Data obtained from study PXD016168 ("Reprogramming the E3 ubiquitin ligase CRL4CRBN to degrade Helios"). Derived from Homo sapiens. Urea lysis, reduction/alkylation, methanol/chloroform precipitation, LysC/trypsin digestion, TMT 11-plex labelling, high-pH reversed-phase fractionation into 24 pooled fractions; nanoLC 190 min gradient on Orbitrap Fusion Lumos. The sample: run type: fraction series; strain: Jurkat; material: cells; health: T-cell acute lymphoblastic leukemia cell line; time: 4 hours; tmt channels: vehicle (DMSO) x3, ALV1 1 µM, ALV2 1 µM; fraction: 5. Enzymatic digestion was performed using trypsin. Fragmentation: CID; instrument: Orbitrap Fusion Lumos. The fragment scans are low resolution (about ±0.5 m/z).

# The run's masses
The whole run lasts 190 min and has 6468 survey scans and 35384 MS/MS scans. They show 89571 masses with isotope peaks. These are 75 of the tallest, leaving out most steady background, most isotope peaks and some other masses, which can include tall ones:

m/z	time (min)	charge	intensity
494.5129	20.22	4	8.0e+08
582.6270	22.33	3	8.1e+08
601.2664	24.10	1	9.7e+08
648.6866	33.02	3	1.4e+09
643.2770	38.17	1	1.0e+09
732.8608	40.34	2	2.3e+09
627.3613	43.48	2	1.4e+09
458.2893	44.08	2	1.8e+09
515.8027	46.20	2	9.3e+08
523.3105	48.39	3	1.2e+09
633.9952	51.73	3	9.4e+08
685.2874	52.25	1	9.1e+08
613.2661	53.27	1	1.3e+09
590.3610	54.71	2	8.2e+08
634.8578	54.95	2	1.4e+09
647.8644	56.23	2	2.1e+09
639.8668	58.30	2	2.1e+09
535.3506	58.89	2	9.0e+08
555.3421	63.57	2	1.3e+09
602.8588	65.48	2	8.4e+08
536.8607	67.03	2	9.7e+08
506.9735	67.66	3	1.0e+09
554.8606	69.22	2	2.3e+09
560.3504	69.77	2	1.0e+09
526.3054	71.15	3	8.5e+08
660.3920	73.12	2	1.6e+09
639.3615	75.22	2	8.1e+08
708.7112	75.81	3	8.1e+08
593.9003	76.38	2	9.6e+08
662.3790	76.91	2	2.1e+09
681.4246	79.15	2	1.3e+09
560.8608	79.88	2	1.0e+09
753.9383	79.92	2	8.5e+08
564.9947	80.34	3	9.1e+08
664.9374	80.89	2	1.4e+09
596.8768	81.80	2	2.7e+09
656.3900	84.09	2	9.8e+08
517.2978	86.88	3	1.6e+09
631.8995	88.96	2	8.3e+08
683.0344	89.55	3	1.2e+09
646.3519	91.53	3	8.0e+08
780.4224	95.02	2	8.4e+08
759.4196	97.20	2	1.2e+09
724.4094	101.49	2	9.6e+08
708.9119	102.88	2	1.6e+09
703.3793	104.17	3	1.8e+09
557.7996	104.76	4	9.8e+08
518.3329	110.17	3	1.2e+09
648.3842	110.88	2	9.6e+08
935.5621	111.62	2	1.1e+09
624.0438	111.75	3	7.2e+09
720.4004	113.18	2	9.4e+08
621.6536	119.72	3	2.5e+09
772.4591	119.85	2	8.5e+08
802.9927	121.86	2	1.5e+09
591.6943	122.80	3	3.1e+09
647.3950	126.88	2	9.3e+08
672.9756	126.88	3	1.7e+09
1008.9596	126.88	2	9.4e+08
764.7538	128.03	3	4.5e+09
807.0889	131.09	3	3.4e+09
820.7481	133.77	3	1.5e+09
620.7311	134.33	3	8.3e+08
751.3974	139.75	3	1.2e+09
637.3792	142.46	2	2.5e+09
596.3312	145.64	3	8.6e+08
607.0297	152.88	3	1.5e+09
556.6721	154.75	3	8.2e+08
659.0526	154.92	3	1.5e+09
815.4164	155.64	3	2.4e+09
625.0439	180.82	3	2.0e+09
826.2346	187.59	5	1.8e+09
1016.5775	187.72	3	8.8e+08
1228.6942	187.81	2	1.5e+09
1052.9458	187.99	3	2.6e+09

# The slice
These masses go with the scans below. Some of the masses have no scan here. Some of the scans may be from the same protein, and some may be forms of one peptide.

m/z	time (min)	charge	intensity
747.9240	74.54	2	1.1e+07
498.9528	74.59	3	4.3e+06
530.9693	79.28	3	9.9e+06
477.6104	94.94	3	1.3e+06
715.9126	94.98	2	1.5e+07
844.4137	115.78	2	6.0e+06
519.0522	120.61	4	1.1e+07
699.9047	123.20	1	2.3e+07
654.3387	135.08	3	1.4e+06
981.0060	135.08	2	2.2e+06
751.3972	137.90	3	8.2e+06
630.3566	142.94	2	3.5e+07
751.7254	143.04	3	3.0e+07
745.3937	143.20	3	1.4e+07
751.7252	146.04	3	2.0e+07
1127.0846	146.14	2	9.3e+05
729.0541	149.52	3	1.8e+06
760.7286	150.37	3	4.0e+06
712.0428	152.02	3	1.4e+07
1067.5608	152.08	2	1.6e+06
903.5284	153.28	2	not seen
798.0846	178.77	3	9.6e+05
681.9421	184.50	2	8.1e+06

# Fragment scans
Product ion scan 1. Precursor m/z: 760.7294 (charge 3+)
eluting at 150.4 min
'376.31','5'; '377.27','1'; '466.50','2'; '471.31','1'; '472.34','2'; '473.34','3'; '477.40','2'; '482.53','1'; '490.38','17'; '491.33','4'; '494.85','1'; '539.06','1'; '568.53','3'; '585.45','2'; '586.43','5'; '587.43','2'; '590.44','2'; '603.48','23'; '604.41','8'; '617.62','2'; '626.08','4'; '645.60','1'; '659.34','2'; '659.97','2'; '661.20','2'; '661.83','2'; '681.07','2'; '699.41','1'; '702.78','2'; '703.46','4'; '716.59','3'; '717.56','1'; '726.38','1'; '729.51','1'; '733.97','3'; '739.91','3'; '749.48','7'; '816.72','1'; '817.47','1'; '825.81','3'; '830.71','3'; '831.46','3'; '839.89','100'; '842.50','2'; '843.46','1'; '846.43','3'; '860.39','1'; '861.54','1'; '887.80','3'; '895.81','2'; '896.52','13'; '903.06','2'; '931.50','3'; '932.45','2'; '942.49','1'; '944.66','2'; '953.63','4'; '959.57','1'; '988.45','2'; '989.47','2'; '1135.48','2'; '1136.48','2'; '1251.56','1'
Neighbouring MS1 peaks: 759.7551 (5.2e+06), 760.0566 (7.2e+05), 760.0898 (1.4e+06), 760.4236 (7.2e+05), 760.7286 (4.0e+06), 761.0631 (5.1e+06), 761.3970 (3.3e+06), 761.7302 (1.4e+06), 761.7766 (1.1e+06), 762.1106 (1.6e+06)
Marked peaks: 376.31 [y1], 490.38 [y2], 603.48 [y3], 716.59 [y4], 931.50 [b6], 988.45 [b7], 1135.48 [b8], 568.53 [b8²⁺], 626.08 [b9²⁺], 839.89 [b13²⁺], 473.34 [y2-NH3], 585.45 [y3-H2O], 586.43 [y3-NH3], 377.27 [y1 13C], 491.33 [y2 13C], 587.43 [y3-NH3 13C], 604.41 [y3 13C], 717.56 [y4 13C], 932.45 [b6 13C]
Sequence: [+229.1629]-QLC[+57.0215]DNAGFDAT[+27.9949]NILNK[+229.1629] - good, 90%
Protein: T-complex protein 1 subunit eta (CCT7, Q99832)

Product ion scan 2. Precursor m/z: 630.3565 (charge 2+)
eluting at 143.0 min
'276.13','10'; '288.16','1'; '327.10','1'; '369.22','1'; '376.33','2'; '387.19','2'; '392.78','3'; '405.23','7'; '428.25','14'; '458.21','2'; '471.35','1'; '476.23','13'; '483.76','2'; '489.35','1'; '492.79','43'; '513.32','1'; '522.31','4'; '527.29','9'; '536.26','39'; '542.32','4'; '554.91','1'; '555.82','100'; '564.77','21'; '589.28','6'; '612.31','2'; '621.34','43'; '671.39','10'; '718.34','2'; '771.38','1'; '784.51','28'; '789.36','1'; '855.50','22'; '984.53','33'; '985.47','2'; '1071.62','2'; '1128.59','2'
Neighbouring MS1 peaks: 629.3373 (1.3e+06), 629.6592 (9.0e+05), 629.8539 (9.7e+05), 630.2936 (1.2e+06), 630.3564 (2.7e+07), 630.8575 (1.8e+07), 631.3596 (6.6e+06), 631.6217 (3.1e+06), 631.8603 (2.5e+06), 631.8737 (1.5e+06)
Marked peaks: 276.13 [y3], 405.23 [y4], 476.23 [y5], 589.28 [y6], 718.34 [y7], 471.35 [b2], 542.32 [b3], 671.39 [b4], 784.51 [b5], 855.50 [b6], 984.53 [b7], 1071.62 [b8], 1128.59 [b9], 458.21 [y5-H2O], 771.38 [y8-H2O], 621.34 [precursor-H2O²⁺], 985.47 [b7 13C]
Sequence: [+229.1629]-QLAEIAESGL - firm, 99%
Protein: Tyrosine-protein kinase ITK/TSK (ITK, Q08881)

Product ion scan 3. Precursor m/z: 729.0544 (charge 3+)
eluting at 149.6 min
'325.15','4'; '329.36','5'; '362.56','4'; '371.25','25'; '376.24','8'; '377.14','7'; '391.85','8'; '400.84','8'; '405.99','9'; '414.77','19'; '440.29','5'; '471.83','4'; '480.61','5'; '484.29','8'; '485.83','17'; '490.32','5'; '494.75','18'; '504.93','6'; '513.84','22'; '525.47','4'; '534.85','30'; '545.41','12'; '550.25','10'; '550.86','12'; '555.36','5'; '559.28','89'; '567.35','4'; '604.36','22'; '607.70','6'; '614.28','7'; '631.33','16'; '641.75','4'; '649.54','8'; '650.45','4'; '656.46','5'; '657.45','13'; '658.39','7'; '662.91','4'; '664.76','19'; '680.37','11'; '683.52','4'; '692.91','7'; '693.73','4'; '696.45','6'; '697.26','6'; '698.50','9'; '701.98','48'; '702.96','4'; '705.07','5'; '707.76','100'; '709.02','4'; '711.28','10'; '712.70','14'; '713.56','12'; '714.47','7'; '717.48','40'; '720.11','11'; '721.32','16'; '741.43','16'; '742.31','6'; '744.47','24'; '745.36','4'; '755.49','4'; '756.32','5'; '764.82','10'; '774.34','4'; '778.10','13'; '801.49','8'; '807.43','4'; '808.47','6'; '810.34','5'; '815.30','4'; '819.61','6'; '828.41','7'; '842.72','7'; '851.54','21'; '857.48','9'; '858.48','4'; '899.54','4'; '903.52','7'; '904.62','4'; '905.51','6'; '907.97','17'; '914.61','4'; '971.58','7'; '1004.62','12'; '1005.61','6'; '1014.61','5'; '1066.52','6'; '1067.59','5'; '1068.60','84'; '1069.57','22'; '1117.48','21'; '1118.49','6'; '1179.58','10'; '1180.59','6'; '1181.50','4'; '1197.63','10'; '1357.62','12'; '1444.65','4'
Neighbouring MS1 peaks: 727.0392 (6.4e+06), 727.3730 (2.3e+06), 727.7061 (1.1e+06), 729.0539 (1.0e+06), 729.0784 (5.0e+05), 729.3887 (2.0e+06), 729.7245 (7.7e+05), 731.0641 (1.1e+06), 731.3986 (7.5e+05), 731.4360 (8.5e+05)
Marked peaks: 371.25 [y3], 484.29 [y4], 631.33 [y5], 744.47 [y6], 857.48 [y7], 971.58 [y8], 1068.60 [y9], 534.85 [y9²⁺], 1197.63 [y10], 1357.62 [y11], 1444.65 [y12], 490.32 [b2], 604.36 [b3], 741.43 [b4], 828.41 [b5], 414.77 [b5²⁺], 494.75 [b6²⁺], 1117.48 [b7], 559.28 [b7²⁺], 664.76 [b9²⁺], 721.32 [b10²⁺], 778.10 [b11²⁺], 851.54 [b12²⁺], 907.97 [b13²⁺], 742.31 [b4 13C], 745.36 [y6 13C], 858.48 [y7 13C], 1069.57 [y9 13C], 1118.49 [b7 13C]
Sequence: [+229.1629]-FLNHSC[+57.0215]EPNLLM[+15.9949]IPVR - firm, 99%
Protein: Histone-lysine N-methyltransferase SETMAR (SETMAR, Q53H47)

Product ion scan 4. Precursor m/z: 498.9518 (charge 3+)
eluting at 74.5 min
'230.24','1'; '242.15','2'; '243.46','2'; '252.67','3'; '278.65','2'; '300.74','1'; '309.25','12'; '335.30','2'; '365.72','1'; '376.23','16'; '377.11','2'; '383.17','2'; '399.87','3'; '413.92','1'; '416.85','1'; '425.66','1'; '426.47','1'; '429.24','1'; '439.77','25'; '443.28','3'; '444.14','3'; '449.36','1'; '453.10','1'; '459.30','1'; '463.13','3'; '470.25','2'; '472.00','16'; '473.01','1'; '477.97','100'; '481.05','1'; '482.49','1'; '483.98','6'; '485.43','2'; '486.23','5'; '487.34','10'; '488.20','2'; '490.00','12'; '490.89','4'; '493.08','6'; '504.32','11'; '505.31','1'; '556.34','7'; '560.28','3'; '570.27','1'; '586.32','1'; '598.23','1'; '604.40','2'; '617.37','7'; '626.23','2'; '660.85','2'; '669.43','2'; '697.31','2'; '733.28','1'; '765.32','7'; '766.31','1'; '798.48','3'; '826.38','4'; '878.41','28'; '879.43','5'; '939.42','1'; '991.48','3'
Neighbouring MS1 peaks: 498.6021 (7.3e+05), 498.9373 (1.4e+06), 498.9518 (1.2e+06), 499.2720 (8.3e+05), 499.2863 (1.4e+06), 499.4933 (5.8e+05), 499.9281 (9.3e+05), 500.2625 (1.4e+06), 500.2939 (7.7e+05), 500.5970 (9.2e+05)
Marked peaks: 376.23 [y1], 504.32 [y2], 252.67 [y2²⁺], 617.37 [y3], 309.25 [y3²⁺], 765.32 [b4], 383.17 [b4²⁺], 878.41 [b5], 439.77 [b5²⁺], 991.48 [b6], 560.28 [b7²⁺], 486.23 [y2-H2O], 377.11 [y1 13C], 505.31 [y2 13C], 766.31 [b4 13C], 879.43 [b5 13C]
Sequence: [+229.1629]-C[+57.0215]PDYIIQK[+229.1629] - firm, 99%
Protein: Receptor-type tyrosine-protein phosphatase C (PTPRC, P08575)

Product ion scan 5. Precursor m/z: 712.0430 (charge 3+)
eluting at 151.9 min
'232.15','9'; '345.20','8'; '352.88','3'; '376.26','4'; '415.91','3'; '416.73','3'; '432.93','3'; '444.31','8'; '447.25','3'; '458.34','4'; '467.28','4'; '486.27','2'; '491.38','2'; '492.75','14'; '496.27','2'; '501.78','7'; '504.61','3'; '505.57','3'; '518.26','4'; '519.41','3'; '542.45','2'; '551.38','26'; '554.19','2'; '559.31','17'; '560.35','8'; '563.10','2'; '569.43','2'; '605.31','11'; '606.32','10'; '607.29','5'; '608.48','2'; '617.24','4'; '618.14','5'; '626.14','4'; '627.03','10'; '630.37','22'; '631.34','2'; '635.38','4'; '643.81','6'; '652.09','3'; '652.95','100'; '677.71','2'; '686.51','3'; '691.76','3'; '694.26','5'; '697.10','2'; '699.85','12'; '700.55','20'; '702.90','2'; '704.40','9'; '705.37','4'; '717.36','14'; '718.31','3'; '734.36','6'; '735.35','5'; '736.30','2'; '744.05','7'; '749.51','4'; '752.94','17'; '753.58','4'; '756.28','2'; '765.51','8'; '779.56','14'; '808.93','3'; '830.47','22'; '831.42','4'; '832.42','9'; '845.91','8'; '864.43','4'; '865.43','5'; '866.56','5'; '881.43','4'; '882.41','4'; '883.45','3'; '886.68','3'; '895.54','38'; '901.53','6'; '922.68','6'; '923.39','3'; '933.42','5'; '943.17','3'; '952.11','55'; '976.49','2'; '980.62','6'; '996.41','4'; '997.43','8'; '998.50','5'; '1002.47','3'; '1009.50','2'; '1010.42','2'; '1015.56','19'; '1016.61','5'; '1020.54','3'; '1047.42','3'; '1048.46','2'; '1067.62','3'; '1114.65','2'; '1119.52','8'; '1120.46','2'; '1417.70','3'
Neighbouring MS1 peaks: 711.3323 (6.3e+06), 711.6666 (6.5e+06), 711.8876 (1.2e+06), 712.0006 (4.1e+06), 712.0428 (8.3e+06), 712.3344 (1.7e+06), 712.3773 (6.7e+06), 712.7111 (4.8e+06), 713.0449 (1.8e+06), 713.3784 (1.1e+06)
Marked peaks: 232.15 [y2], 345.20 [y3], 444.31 [y4], 559.31 [y5], 630.37 [y6], 717.36 [y7], 830.47 [y8], 901.53 [y9], 1015.56 [y10], 1114.65 [y11], 447.25 [b2], 704.40 [b5], 832.42 [b6], 933.42 [b7], 1020.54 [b8], 1119.52 [b9], 652.95 [b11²⁺], 1417.70 [b12], 752.94 [b13²⁺], 845.91 [b15²⁺], 895.54 [b16²⁺], 952.11 [b17²⁺], 486.27 [b3-H2O], 1002.47 [b8-H2O], 551.38 [b9-H2O²⁺], 700.55 [b12-H2O²⁺], 779.56 [b14-H2O²⁺], 631.34 [y6 13C], 705.37 [b5 13C], 718.31 [y7 13C], 831.42 [y8 13C], 1016.61 [y10 13C], 1120.46 [b9 13C]
Sequence: [+229.1629]-C[+57.0215]GGSIQTSVNALSADVLGR - firm, 99%
Protein: T-complex protein 1 subunit eta (CCT7, Q99832)

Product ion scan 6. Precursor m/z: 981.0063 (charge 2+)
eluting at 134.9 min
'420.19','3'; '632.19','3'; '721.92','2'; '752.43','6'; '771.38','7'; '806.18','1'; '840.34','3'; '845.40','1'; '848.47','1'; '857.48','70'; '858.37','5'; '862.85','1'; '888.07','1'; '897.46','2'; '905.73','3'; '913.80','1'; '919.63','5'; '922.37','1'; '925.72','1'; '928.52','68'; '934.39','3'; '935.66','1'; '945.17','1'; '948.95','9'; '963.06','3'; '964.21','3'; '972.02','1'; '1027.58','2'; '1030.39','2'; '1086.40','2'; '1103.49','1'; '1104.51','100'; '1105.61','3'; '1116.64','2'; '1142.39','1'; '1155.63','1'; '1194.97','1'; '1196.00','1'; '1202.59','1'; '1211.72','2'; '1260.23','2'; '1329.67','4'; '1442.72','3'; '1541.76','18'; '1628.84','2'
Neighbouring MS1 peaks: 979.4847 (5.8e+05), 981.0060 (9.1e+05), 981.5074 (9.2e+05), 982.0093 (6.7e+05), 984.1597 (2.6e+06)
Marked peaks: 420.19 [y4], 857.48 [y8], 1027.58 [y10], 934.39 [b7], 1104.51 [b9], 1442.72 [b12], 1541.76 [b13], 1628.84 [b14], 840.34 [y8-NH3], 858.37 [y8 13C], 1105.61 [b9 13C]
Sequence: [+229.1629]-EGTDSSQGIPQLVSNIS - firm, 99%
Protein: T-complex protein 1 subunit eta (CCT7, Q99832)

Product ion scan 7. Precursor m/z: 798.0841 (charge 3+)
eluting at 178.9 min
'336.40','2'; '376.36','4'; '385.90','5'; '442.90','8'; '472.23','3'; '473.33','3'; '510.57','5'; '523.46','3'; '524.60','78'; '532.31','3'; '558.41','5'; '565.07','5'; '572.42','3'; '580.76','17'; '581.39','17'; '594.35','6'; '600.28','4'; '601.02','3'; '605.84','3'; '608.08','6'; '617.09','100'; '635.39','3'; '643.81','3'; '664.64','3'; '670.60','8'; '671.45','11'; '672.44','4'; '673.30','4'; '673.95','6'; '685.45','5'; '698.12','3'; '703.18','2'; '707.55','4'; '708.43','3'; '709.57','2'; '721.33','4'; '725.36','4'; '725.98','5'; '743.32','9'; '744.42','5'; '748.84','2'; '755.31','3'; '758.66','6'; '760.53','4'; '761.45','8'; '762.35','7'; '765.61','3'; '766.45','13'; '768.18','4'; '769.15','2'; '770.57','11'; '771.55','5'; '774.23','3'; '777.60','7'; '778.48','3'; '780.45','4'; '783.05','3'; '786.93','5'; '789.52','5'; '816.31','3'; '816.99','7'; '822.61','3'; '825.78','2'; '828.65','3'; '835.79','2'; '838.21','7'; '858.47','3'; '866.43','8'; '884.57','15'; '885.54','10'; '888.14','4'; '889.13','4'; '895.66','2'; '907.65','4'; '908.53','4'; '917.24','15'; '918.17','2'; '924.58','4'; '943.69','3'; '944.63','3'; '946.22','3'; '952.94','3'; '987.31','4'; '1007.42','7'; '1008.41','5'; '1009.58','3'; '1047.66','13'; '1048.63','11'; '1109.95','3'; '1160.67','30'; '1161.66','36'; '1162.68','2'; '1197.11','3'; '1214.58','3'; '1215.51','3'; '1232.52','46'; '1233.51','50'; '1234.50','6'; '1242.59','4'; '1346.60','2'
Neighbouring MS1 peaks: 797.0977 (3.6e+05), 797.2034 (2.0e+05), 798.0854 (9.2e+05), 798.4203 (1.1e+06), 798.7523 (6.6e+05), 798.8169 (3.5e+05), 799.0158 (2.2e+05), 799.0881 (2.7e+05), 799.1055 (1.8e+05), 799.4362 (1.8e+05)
Marked peaks: 532.31 [y4], 761.45 [y6], 1007.42 [y8], 1232.52 [y10], 617.09 [y10²⁺], 673.30 [y11²⁺], 558.41 [b3], 671.45 [b4], 770.57 [b5], 884.57 [b6], 442.90 [b6²⁺], 1047.66 [b7], 524.60 [b7²⁺], 1160.67 [b8], 743.32 [y6-H2O], 672.44 [b4 13C], 771.55 [b5 13C], 885.54 [b6 13C], 1008.41 [y8 13C], 1048.63 [b7 13C]
Sequence: [+229.1629]-TNLIVNYLPQN[+0.9840]MTQDELR - fair, 65% or [+229.1629]-TNLIVNYLPQNMTQ[+0.9840]DELR - speculative, 30%
Protein: ELAV-like protein 1 (ELAVL1, Q15717)

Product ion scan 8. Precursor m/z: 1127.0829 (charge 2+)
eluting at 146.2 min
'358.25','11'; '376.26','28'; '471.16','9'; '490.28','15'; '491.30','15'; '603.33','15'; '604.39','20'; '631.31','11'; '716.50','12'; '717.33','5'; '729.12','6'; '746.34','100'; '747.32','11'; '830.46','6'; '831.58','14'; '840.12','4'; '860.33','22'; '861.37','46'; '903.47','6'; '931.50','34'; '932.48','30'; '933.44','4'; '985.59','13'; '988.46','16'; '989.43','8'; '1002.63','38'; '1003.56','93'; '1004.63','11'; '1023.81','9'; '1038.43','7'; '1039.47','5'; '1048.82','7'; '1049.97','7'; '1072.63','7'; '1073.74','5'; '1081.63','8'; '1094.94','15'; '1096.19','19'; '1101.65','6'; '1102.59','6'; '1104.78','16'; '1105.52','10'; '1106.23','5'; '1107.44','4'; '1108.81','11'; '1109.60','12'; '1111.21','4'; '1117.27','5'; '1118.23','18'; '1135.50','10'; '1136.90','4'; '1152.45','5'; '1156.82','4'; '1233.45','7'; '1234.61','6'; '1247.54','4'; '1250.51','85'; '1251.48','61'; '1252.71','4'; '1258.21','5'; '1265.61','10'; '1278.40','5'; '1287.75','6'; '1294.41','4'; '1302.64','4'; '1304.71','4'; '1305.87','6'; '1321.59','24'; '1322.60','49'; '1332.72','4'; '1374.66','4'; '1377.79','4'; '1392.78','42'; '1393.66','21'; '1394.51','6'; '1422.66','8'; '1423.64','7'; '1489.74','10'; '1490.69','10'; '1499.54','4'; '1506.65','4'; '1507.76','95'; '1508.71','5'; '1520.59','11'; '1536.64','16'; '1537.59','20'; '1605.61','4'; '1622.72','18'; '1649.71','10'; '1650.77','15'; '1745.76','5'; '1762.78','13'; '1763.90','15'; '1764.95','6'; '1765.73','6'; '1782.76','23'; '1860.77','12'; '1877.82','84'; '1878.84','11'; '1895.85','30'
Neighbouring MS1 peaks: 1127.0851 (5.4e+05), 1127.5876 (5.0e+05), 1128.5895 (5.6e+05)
Compared with scan 1, this peptide measures about 27.02 Da lighter. The peaks in common include that scan's b6, b7, b8, y1, y2, y3 and y4.
Marked peaks: 376.26 [y1], 490.28 [y2], 603.33 [y3], 716.50 [y4], 831.58 [y5], 1003.56 [y7], 1265.61 [y9], 1322.60 [y10], 1393.66 [y11], 1507.76 [y12], 1622.72 [y13], 1782.76 [y14], 1895.85 [y15], 358.25 [b1], 471.16 [b2], 631.31 [b3], 746.34 [b4], 860.33 [b5], 931.50 [b6], 988.46 [b7], 1135.50 [b8], 1250.51 [b9], 1321.59 [b10], 1422.66 [b11], 1537.59 [b12], 1650.77 [b13], 1763.90 [b14], 1877.82 [b15], 985.59 [y7-H2O], 1247.54 [y9-H2O], 1304.71 [y10-H2O], 1489.74 [y12-H2O], 1490.69 [y12-NH3], 729.12 [b4-NH3], 1233.45 [b9-NH3], 1520.59 [b12-NH3], 1745.76 [b14-H2O], 1860.77 [b15-NH3], 903.47 [a6], 1118.23 [precursor-H2O²⁺], 717.33 [y4 13C], 747.32 [b4 13C], 989.43 [b7 13C], 1004.63 [y7 13C], 1234.61 [b9-NH3 13C], 1251.48 [b9 13C], 1394.51 [y11 13C], 1423.64 [b11 13C], 1508.71 [y12 13C], 1764.95 [b14 13C]
Sequence: [+229.1629]-QLC[+57.0215]DNAGFDATN[+0.9840]ILNK[+229.1629] - good, 85% or [+229.1629]-QLC[+57.0215]DNAGFDATNILN[+0.9840]K[+229.1629] - speculative, 15%
Protein: T-complex protein 1 subunit eta (CCT7, Q99832)

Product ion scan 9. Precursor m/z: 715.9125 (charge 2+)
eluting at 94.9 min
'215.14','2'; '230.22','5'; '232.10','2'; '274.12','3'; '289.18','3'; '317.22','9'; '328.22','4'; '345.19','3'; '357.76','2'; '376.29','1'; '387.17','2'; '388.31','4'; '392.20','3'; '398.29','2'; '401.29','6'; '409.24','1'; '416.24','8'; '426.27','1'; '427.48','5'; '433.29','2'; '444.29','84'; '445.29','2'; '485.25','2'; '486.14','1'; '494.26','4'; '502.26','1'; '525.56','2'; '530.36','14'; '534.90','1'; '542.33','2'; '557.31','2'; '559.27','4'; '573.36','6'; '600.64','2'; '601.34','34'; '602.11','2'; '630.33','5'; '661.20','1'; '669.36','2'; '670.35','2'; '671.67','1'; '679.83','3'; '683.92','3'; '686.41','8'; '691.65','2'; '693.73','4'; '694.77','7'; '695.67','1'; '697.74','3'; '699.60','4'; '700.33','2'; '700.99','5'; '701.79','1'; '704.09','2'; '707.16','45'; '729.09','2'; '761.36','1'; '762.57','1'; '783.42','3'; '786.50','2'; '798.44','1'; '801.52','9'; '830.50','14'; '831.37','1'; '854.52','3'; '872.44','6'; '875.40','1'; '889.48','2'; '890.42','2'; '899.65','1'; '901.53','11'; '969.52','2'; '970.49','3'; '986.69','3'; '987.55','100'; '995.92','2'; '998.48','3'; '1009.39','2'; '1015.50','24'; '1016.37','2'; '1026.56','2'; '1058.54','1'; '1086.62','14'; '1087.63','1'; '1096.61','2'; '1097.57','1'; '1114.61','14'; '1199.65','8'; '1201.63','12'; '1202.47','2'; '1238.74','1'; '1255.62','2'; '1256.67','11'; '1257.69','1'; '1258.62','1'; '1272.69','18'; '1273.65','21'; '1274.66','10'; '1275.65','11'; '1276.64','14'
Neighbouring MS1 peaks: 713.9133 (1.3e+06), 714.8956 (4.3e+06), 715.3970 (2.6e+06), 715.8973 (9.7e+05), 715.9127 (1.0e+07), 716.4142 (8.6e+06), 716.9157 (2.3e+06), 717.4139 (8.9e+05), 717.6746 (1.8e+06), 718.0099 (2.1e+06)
Relative to scan 5, the neutral mass is about 703.30 Da lighter. The peaks in common include scan 5's y3, y4, y5, y6, y8, y9, y10 and y11. Moved by the same mass: that scan's b8 to 317.22 (b1 here), b9 to 416.24 (b2 here).
Marked peaks: 345.19 [y3], 444.29 [y4], 559.27 [y5], 630.33 [y6], 830.50 [y8], 901.53 [y9], 1015.50 [y10], 1114.61 [y11], 317.22 [b1], 416.24 [b2], 530.36 [b3], 601.34 [b4], 801.52 [b6], 872.44 [b7], 987.55 [b8], 1086.62 [b9], 1199.65 [b10], 1256.67 [b11], 328.22 [y3-NH3], 700.33 [y7-NH3], 998.48 [y10-NH3], 398.29 [b2-H2O], 783.42 [b6-H2O], 854.52 [b7-H2O], 969.52 [b8-H2O], 970.49 [b8-NH3], 289.18 [a1], 388.31 [a2], 573.36 [a4], 686.41 [a5], 707.16 [precursor-H2O²⁺], 445.29 [y4 13C], 831.37 [y8 13C], 1016.37 [y10 13C], 1087.63 [b9 13C], 1257.69 [b11 13C]
Sequence: [+229.1629]-SVNALSADVLGR - firm, 99%
Protein: T-complex protein 1 subunit eta (CCT7, Q99832)

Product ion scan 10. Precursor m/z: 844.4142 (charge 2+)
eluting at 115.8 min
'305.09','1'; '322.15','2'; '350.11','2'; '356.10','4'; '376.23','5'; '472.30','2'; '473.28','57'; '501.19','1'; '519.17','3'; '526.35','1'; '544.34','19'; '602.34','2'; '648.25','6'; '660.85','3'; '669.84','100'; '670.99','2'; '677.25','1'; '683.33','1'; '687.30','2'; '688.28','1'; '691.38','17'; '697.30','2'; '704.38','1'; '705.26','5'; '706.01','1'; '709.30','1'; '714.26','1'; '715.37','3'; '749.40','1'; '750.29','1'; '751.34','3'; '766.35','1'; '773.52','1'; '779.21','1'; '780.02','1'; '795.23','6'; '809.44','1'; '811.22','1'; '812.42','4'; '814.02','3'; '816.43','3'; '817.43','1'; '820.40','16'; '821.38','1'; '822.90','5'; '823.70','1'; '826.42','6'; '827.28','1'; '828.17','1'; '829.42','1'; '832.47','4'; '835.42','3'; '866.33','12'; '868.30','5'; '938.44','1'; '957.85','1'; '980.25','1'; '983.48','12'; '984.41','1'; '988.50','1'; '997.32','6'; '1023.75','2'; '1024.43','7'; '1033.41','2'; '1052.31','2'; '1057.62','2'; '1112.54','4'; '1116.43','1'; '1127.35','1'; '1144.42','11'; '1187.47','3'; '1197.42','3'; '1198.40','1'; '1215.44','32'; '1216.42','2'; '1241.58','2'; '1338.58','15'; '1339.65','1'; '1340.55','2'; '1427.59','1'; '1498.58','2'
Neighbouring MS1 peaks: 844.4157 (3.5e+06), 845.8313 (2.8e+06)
Marked peaks: 376.23 [y1], 473.28 [y2], 544.34 [y3], 691.38 [y4], 820.40 [y5], 983.48 [y6], 1112.54 [y7], 1241.58 [y8], 1338.58 [y9], 669.84 [y9²⁺], 751.34 [y10²⁺], 350.11 [b2], 705.26 [b5], 868.30 [b6], 997.32 [b7], 1144.42 [b8], 1215.44 [b9], 660.85 [y9-H2O²⁺], 1197.42 [b9-H2O], 322.15 [a2], 1187.47 [a9], 835.42 [precursor-H2O²⁺], 821.38 [y5 13C], 984.41 [y6 13C], 1198.40 [b9-H2O 13C], 1216.42 [b9 13C], 1339.65 [y9 13C]
Sequence: WYPEEYEFAPK[+229.1629] - firm, 99%
Protein: Oligoribonuclease, mitochondrial (REXO2, Q9Y3B8)

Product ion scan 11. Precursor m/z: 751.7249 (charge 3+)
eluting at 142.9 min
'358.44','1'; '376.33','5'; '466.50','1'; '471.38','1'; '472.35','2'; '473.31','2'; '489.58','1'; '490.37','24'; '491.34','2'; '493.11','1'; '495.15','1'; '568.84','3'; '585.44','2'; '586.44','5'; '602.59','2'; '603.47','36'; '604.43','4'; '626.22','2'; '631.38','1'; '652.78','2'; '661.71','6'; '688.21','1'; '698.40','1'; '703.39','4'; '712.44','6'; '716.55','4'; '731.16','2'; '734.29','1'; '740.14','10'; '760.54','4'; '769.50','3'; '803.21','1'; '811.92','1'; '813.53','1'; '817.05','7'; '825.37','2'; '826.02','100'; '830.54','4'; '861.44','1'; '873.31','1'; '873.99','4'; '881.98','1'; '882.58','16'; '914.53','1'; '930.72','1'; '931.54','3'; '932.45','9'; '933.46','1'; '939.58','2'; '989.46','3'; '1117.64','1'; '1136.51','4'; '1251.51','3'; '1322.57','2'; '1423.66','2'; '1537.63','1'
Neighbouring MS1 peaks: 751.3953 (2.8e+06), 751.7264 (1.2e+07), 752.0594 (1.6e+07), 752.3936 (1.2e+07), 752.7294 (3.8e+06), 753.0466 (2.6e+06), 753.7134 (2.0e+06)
Same neutral mass as scan 8, in a different charge state, but 3 min earlier. A modification may sit on another residue here, which would move the fragments between the two sites. Shared peaks include that scan's y1, y2, y3 and y4.
Marked peaks: 376.33 [y1], 490.37 [y2], 603.47 [y3], 716.55 [y4], 830.54 [y5], 931.54 [y6], 1117.64 [y8], 932.45 [b6], 989.46 [b7], 1136.51 [b8], 568.84 [b8²⁺], 1251.51 [b9], 1322.57 [b10], 1423.66 [b11], 712.44 [b11²⁺], 769.50 [b12²⁺], 826.02 [b13²⁺], 882.58 [b14²⁺], 473.31 [y2-NH3], 585.44 [y3-H2O], 586.44 [y3-NH3], 703.39 [b11-H2O²⁺], 760.54 [b12-H2O²⁺], 817.05 [b13-H2O²⁺], 491.34 [y2 13C], 604.43 [y3 13C], 933.46 [b6 13C]
Sequence: [+229.1629]-QLC[+57.0215]DN[+0.9840]AGFDATNILNK[+229.1629] - good, 95%
Protein: T-complex protein 1 subunit eta (CCT7, Q99832)

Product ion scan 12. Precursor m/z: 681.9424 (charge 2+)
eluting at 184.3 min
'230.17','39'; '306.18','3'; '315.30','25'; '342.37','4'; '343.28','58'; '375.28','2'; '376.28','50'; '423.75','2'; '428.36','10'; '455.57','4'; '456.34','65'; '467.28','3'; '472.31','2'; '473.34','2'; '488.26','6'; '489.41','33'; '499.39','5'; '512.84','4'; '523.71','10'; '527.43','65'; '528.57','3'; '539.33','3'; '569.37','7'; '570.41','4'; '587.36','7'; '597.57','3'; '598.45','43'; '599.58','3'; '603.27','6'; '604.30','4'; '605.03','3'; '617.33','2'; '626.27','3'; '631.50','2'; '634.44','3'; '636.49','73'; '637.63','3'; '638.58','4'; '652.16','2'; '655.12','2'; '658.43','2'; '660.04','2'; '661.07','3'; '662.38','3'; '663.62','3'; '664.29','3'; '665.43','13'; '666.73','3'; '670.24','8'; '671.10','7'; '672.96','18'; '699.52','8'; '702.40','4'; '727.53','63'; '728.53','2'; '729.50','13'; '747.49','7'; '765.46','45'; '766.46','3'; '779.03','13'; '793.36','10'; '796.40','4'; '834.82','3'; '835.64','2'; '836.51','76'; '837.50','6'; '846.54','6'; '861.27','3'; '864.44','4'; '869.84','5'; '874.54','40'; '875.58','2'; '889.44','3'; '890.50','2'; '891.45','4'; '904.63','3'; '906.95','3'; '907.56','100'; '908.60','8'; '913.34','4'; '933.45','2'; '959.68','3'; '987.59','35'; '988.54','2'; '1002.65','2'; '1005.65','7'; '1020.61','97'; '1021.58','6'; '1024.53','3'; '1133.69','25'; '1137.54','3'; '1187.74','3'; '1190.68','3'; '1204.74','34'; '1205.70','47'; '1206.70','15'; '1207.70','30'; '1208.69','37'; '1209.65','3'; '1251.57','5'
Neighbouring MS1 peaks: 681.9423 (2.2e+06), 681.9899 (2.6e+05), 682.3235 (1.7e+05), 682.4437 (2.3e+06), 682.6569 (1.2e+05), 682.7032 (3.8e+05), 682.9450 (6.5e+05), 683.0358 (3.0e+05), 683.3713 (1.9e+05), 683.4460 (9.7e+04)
Marked peaks: 376.28 [y1], 489.41 [y2], 636.49 [y3], 765.46 [y4], 836.51 [y5], 907.56 [y6], 1020.61 [y7], 343.28 [b1], 456.34 [b2], 527.43 [b3], 598.45 [b4], 727.53 [b5], 874.54 [b6], 987.59 [b7], 472.31 [y2-NH3], 747.49 [y4-H2O], 1002.65 [y7-H2O], 315.30 [a1], 428.36 [a2], 499.39 [a3], 699.52 [a5], 846.54 [a6], 672.96 [precursor-H2O²⁺], 528.57 [b3 13C], 599.58 [b4 13C], 637.63 [y3 13C], 728.53 [b5 13C], 766.46 [y4 13C], 837.50 [y5 13C], 875.58 [b6 13C], 908.60 [y6 13C], 988.54 [b7 13C], 1021.58 [y7 13C]
Sequence: [+229.1629]-LLAAEFLK[+229.1629] - firm, 99%
Protein: T-complex protein 1 subunit eta (CCT7, Q99832)

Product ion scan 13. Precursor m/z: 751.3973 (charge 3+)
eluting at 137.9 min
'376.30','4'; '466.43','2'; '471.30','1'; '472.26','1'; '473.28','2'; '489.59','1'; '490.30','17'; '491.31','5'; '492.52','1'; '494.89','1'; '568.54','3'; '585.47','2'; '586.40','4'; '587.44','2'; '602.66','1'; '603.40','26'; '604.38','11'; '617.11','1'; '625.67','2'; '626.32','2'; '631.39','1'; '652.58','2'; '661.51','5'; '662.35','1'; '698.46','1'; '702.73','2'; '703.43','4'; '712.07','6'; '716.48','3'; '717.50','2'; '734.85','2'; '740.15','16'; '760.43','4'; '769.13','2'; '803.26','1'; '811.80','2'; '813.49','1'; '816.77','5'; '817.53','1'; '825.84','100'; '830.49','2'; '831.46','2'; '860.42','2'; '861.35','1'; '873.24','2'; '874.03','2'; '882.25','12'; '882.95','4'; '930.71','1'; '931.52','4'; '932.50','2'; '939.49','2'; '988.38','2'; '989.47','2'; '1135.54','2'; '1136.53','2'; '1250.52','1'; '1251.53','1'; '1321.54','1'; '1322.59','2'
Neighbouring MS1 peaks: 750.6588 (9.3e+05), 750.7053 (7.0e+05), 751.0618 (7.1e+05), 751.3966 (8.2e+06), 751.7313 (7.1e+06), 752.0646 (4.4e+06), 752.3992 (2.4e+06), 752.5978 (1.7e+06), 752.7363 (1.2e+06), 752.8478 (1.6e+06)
Against scan 8, the neutral mass is about 0.98 Da lighter. Shared peaks include that scan's b5, b7, b8, b9, y1, y2, y3 and y4.
Marked peaks: 376.30 [y1], 490.30 [y2], 603.40 [y3], 716.48 [y4], 830.49 [y5], 860.42 [b5], 988.38 [b7], 1135.54 [b8], 568.54 [b8²⁺], 1250.52 [b9], 712.07 [b11²⁺], 825.84 [b13²⁺], 882.25 [b14²⁺], 473.28 [y2-NH3], 585.47 [y3-H2O], 586.40 [y3-NH3], 491.31 [y2 13C], 587.44 [y3-NH3 13C], 604.38 [y3 13C], 717.50 [y4 13C], 861.35 [b5 13C], 989.47 [b7 13C]
Sequence: [+229.1629]-QLC[+57.0215]DNAGFDATNILNK[+229.1629] - firm, 99%
Protein: T-complex protein 1 subunit eta (CCT7, Q99832)

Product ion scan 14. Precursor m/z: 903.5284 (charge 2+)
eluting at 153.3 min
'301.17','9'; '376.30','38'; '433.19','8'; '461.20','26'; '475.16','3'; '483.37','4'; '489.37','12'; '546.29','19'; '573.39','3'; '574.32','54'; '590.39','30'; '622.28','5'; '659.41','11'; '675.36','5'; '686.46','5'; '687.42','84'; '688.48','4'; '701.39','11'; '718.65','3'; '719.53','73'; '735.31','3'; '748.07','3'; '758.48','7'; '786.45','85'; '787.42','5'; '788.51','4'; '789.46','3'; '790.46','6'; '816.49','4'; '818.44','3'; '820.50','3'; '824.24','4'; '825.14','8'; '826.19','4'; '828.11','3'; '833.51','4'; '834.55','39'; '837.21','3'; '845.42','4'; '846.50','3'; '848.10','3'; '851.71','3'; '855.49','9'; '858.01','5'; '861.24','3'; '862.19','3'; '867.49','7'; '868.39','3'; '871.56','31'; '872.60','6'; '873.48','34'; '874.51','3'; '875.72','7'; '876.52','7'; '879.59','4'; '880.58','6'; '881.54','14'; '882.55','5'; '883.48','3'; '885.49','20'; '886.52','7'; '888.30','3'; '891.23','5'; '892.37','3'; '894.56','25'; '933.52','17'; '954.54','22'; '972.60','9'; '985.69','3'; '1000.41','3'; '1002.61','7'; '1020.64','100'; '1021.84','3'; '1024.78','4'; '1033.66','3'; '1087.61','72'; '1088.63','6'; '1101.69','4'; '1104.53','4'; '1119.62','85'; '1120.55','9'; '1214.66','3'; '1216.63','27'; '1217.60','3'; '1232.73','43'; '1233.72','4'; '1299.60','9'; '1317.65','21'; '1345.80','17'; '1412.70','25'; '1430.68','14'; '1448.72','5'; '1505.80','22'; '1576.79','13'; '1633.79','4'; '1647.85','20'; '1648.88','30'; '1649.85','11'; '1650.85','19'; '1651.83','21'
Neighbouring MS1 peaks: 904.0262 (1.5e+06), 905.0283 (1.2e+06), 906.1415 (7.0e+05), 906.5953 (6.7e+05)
Marked peaks: 376.30 [y1], 489.37 [y2], 590.39 [y3], 719.53 [y4], 834.55 [y5], 933.52 [y6], 1020.64 [y7], 1119.62 [y8], 1232.73 [y9], 1345.80 [y10], 1505.80 [y11], 301.17 [b1], 461.20 [b2], 574.32 [b3], 687.42 [b4], 786.45 [b5], 873.48 [b6], 972.60 [b7], 1087.61 [b8], 1216.63 [b9], 1317.65 [b10], 1430.68 [b11], 573.39 [y3-NH3], 701.39 [y4-H2O], 816.49 [y5-H2O], 1002.61 [y7-H2O], 1101.69 [y8-H2O], 1214.66 [y9-H2O], 855.49 [b6-H2O], 954.54 [b7-H2O], 1299.60 [b10-H2O], 1412.70 [b11-H2O], 433.19 [a2], 546.29 [a3], 659.41 [a4], 758.48 [a5], 894.56 [precursor-H2O²⁺], 688.48 [b4 13C], 787.42 [b5 13C], 874.51 [b6 13C], 1021.84 [y7 13C], 1088.63 [b8 13C], 1120.55 [y8 13C], 1217.60 [b9 13C], 1233.72 [y9 13C]
Sequence: [+229.1629]-AC[+57.0215]LIVSVDETIK[+229.1629] - firm, 99%
Protein: T-complex protein 1 subunit eta (CCT7, Q99832)

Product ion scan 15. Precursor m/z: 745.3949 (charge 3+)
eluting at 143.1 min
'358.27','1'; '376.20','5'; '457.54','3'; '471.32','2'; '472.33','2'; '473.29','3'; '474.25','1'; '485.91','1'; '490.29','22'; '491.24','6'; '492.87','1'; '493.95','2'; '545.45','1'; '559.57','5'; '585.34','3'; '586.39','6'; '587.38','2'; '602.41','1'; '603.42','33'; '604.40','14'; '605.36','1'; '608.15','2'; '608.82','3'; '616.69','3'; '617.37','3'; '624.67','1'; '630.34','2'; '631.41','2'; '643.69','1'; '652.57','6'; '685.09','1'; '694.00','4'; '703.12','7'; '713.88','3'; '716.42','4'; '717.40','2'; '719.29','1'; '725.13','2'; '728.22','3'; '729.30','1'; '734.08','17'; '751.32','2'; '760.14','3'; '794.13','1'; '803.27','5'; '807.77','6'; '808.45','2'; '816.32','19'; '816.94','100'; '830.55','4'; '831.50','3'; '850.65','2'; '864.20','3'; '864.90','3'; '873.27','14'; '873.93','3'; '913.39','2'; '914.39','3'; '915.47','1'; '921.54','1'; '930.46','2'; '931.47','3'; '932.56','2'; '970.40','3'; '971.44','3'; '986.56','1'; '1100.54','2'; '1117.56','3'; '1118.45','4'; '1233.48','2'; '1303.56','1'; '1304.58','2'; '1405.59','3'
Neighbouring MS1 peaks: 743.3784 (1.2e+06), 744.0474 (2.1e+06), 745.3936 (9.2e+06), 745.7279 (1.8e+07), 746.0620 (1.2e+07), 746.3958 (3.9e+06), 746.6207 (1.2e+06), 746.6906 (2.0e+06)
Relative to scan 13, this peptide measures about 18.01 Da lighter. Shared peaks include that scan's y1, y2, y3, y4 and y5. Moved by the same mass: that scan's b7 to 970.40.
Marked peaks: 376.20 [y1], 490.29 [y2], 603.42 [y3], 716.42 [y4], 830.55 [y5], 931.47 [y6], 631.41 [b3], 728.22 [b4], 913.39 [b6], 970.40 [b7], 616.69 [b9²⁺], 1303.56 [b10], 816.32 [b13²⁺], 473.29 [y2-NH3], 585.34 [y3-H2O], 586.39 [y3-NH3], 873.27 [b14²⁺ or y14-H2O²⁺], 474.25 [y2-NH3 13C], 491.24 [y2 13C], 587.38 [y3-NH3 13C], 604.40 [y3 13C], 729.30 [b4 13C], 932.56 [y6 13C]
Sequence: [+229.1629]-QLC[+57.0215]D[-18.0106]NAGFDATNILNK[+229.1629] - fair, 75% or [+229.1629]-QLC[+57.0215]DNAGFDAT[-18.0106]NILNK[+229.1629] - speculative, 15%
Protein: T-complex protein 1 subunit eta (CCT7, Q99832)

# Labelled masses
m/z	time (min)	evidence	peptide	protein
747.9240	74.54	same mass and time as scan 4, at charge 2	[+229.1629]-C[+57.0215]PDYIIQK[+229.1629]	PTPRC
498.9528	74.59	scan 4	[+229.1629]-C[+57.0215]PDYIIQK[+229.1629]	PTPRC
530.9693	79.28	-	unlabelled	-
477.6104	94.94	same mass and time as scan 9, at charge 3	[+229.1629]-SVNALSADVLGR	CCT7
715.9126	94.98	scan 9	[+229.1629]-SVNALSADVLGR	CCT7
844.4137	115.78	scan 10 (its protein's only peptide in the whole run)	WYPEEYEFAPK[+229.1629]	REXO2 (rests on one peptide)
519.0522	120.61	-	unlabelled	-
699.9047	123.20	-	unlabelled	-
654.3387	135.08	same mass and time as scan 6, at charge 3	[+229.1629]-EGTDSSQGIPQLVSNIS	CCT7
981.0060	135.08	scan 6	[+229.1629]-EGTDSSQGIPQLVSNIS	CCT7
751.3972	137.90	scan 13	[+229.1629]-QLC[+57.0215]DNAGFDATNILNK[+229.1629]	CCT7
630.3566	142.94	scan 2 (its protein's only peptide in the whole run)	[+229.1629]-QLAEIAESGL	ITK (rests on one peptide)
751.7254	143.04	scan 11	[+229.1629]-QLC[+57.0215]DN[+0.9840]AGFDATNILNK[+229.1629]	CCT7
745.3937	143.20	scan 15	[+229.1629]-QLC[+57.0215]D[-18.0106]NAGFDATNILNK[+229.1629] (site uncertain)	CCT7
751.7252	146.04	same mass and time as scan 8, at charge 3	[+229.1629]-QLC[+57.0215]DNAGFDATN[+0.9840]ILNK[+229.1629] (site uncertain)	CCT7
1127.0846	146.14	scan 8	[+229.1629]-QLC[+57.0215]DNAGFDATN[+0.9840]ILNK[+229.1629] (site uncertain)	CCT7
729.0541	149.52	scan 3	[+229.1629]-FLNHSC[+57.0215]EPNLLM[+15.9949]IPVR	SETMAR
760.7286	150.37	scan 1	[+229.1629]-QLC[+57.0215]DNAGFDAT[+27.9949]NILNK[+229.1629]	CCT7
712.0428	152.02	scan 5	[+229.1629]-C[+57.0215]GGSIQTSVNALSADVLGR	CCT7
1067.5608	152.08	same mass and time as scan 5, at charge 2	[+229.1629]-C[+57.0215]GGSIQTSVNALSADVLGR	CCT7
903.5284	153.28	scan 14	[+229.1629]-AC[+57.0215]LIVSVDETIK[+229.1629]	CCT7
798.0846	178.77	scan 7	[+229.1629]-TNLIVNYLPQN[+0.9840]MTQDELR (site uncertain)	ELAVL1
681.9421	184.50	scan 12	[+229.1629]-LLAAEFLK[+229.1629]	CCT7

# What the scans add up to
- Scans 1, 5, 6, 8, 9, 11, 12, 13, 14 and 15: 6 peptides of T-complex protein 1 subunit eta (CCT7, Q99832). These scans cover residues 11-27, 99-106, 326-344, 448-463 and 510-521 of its 543 residues.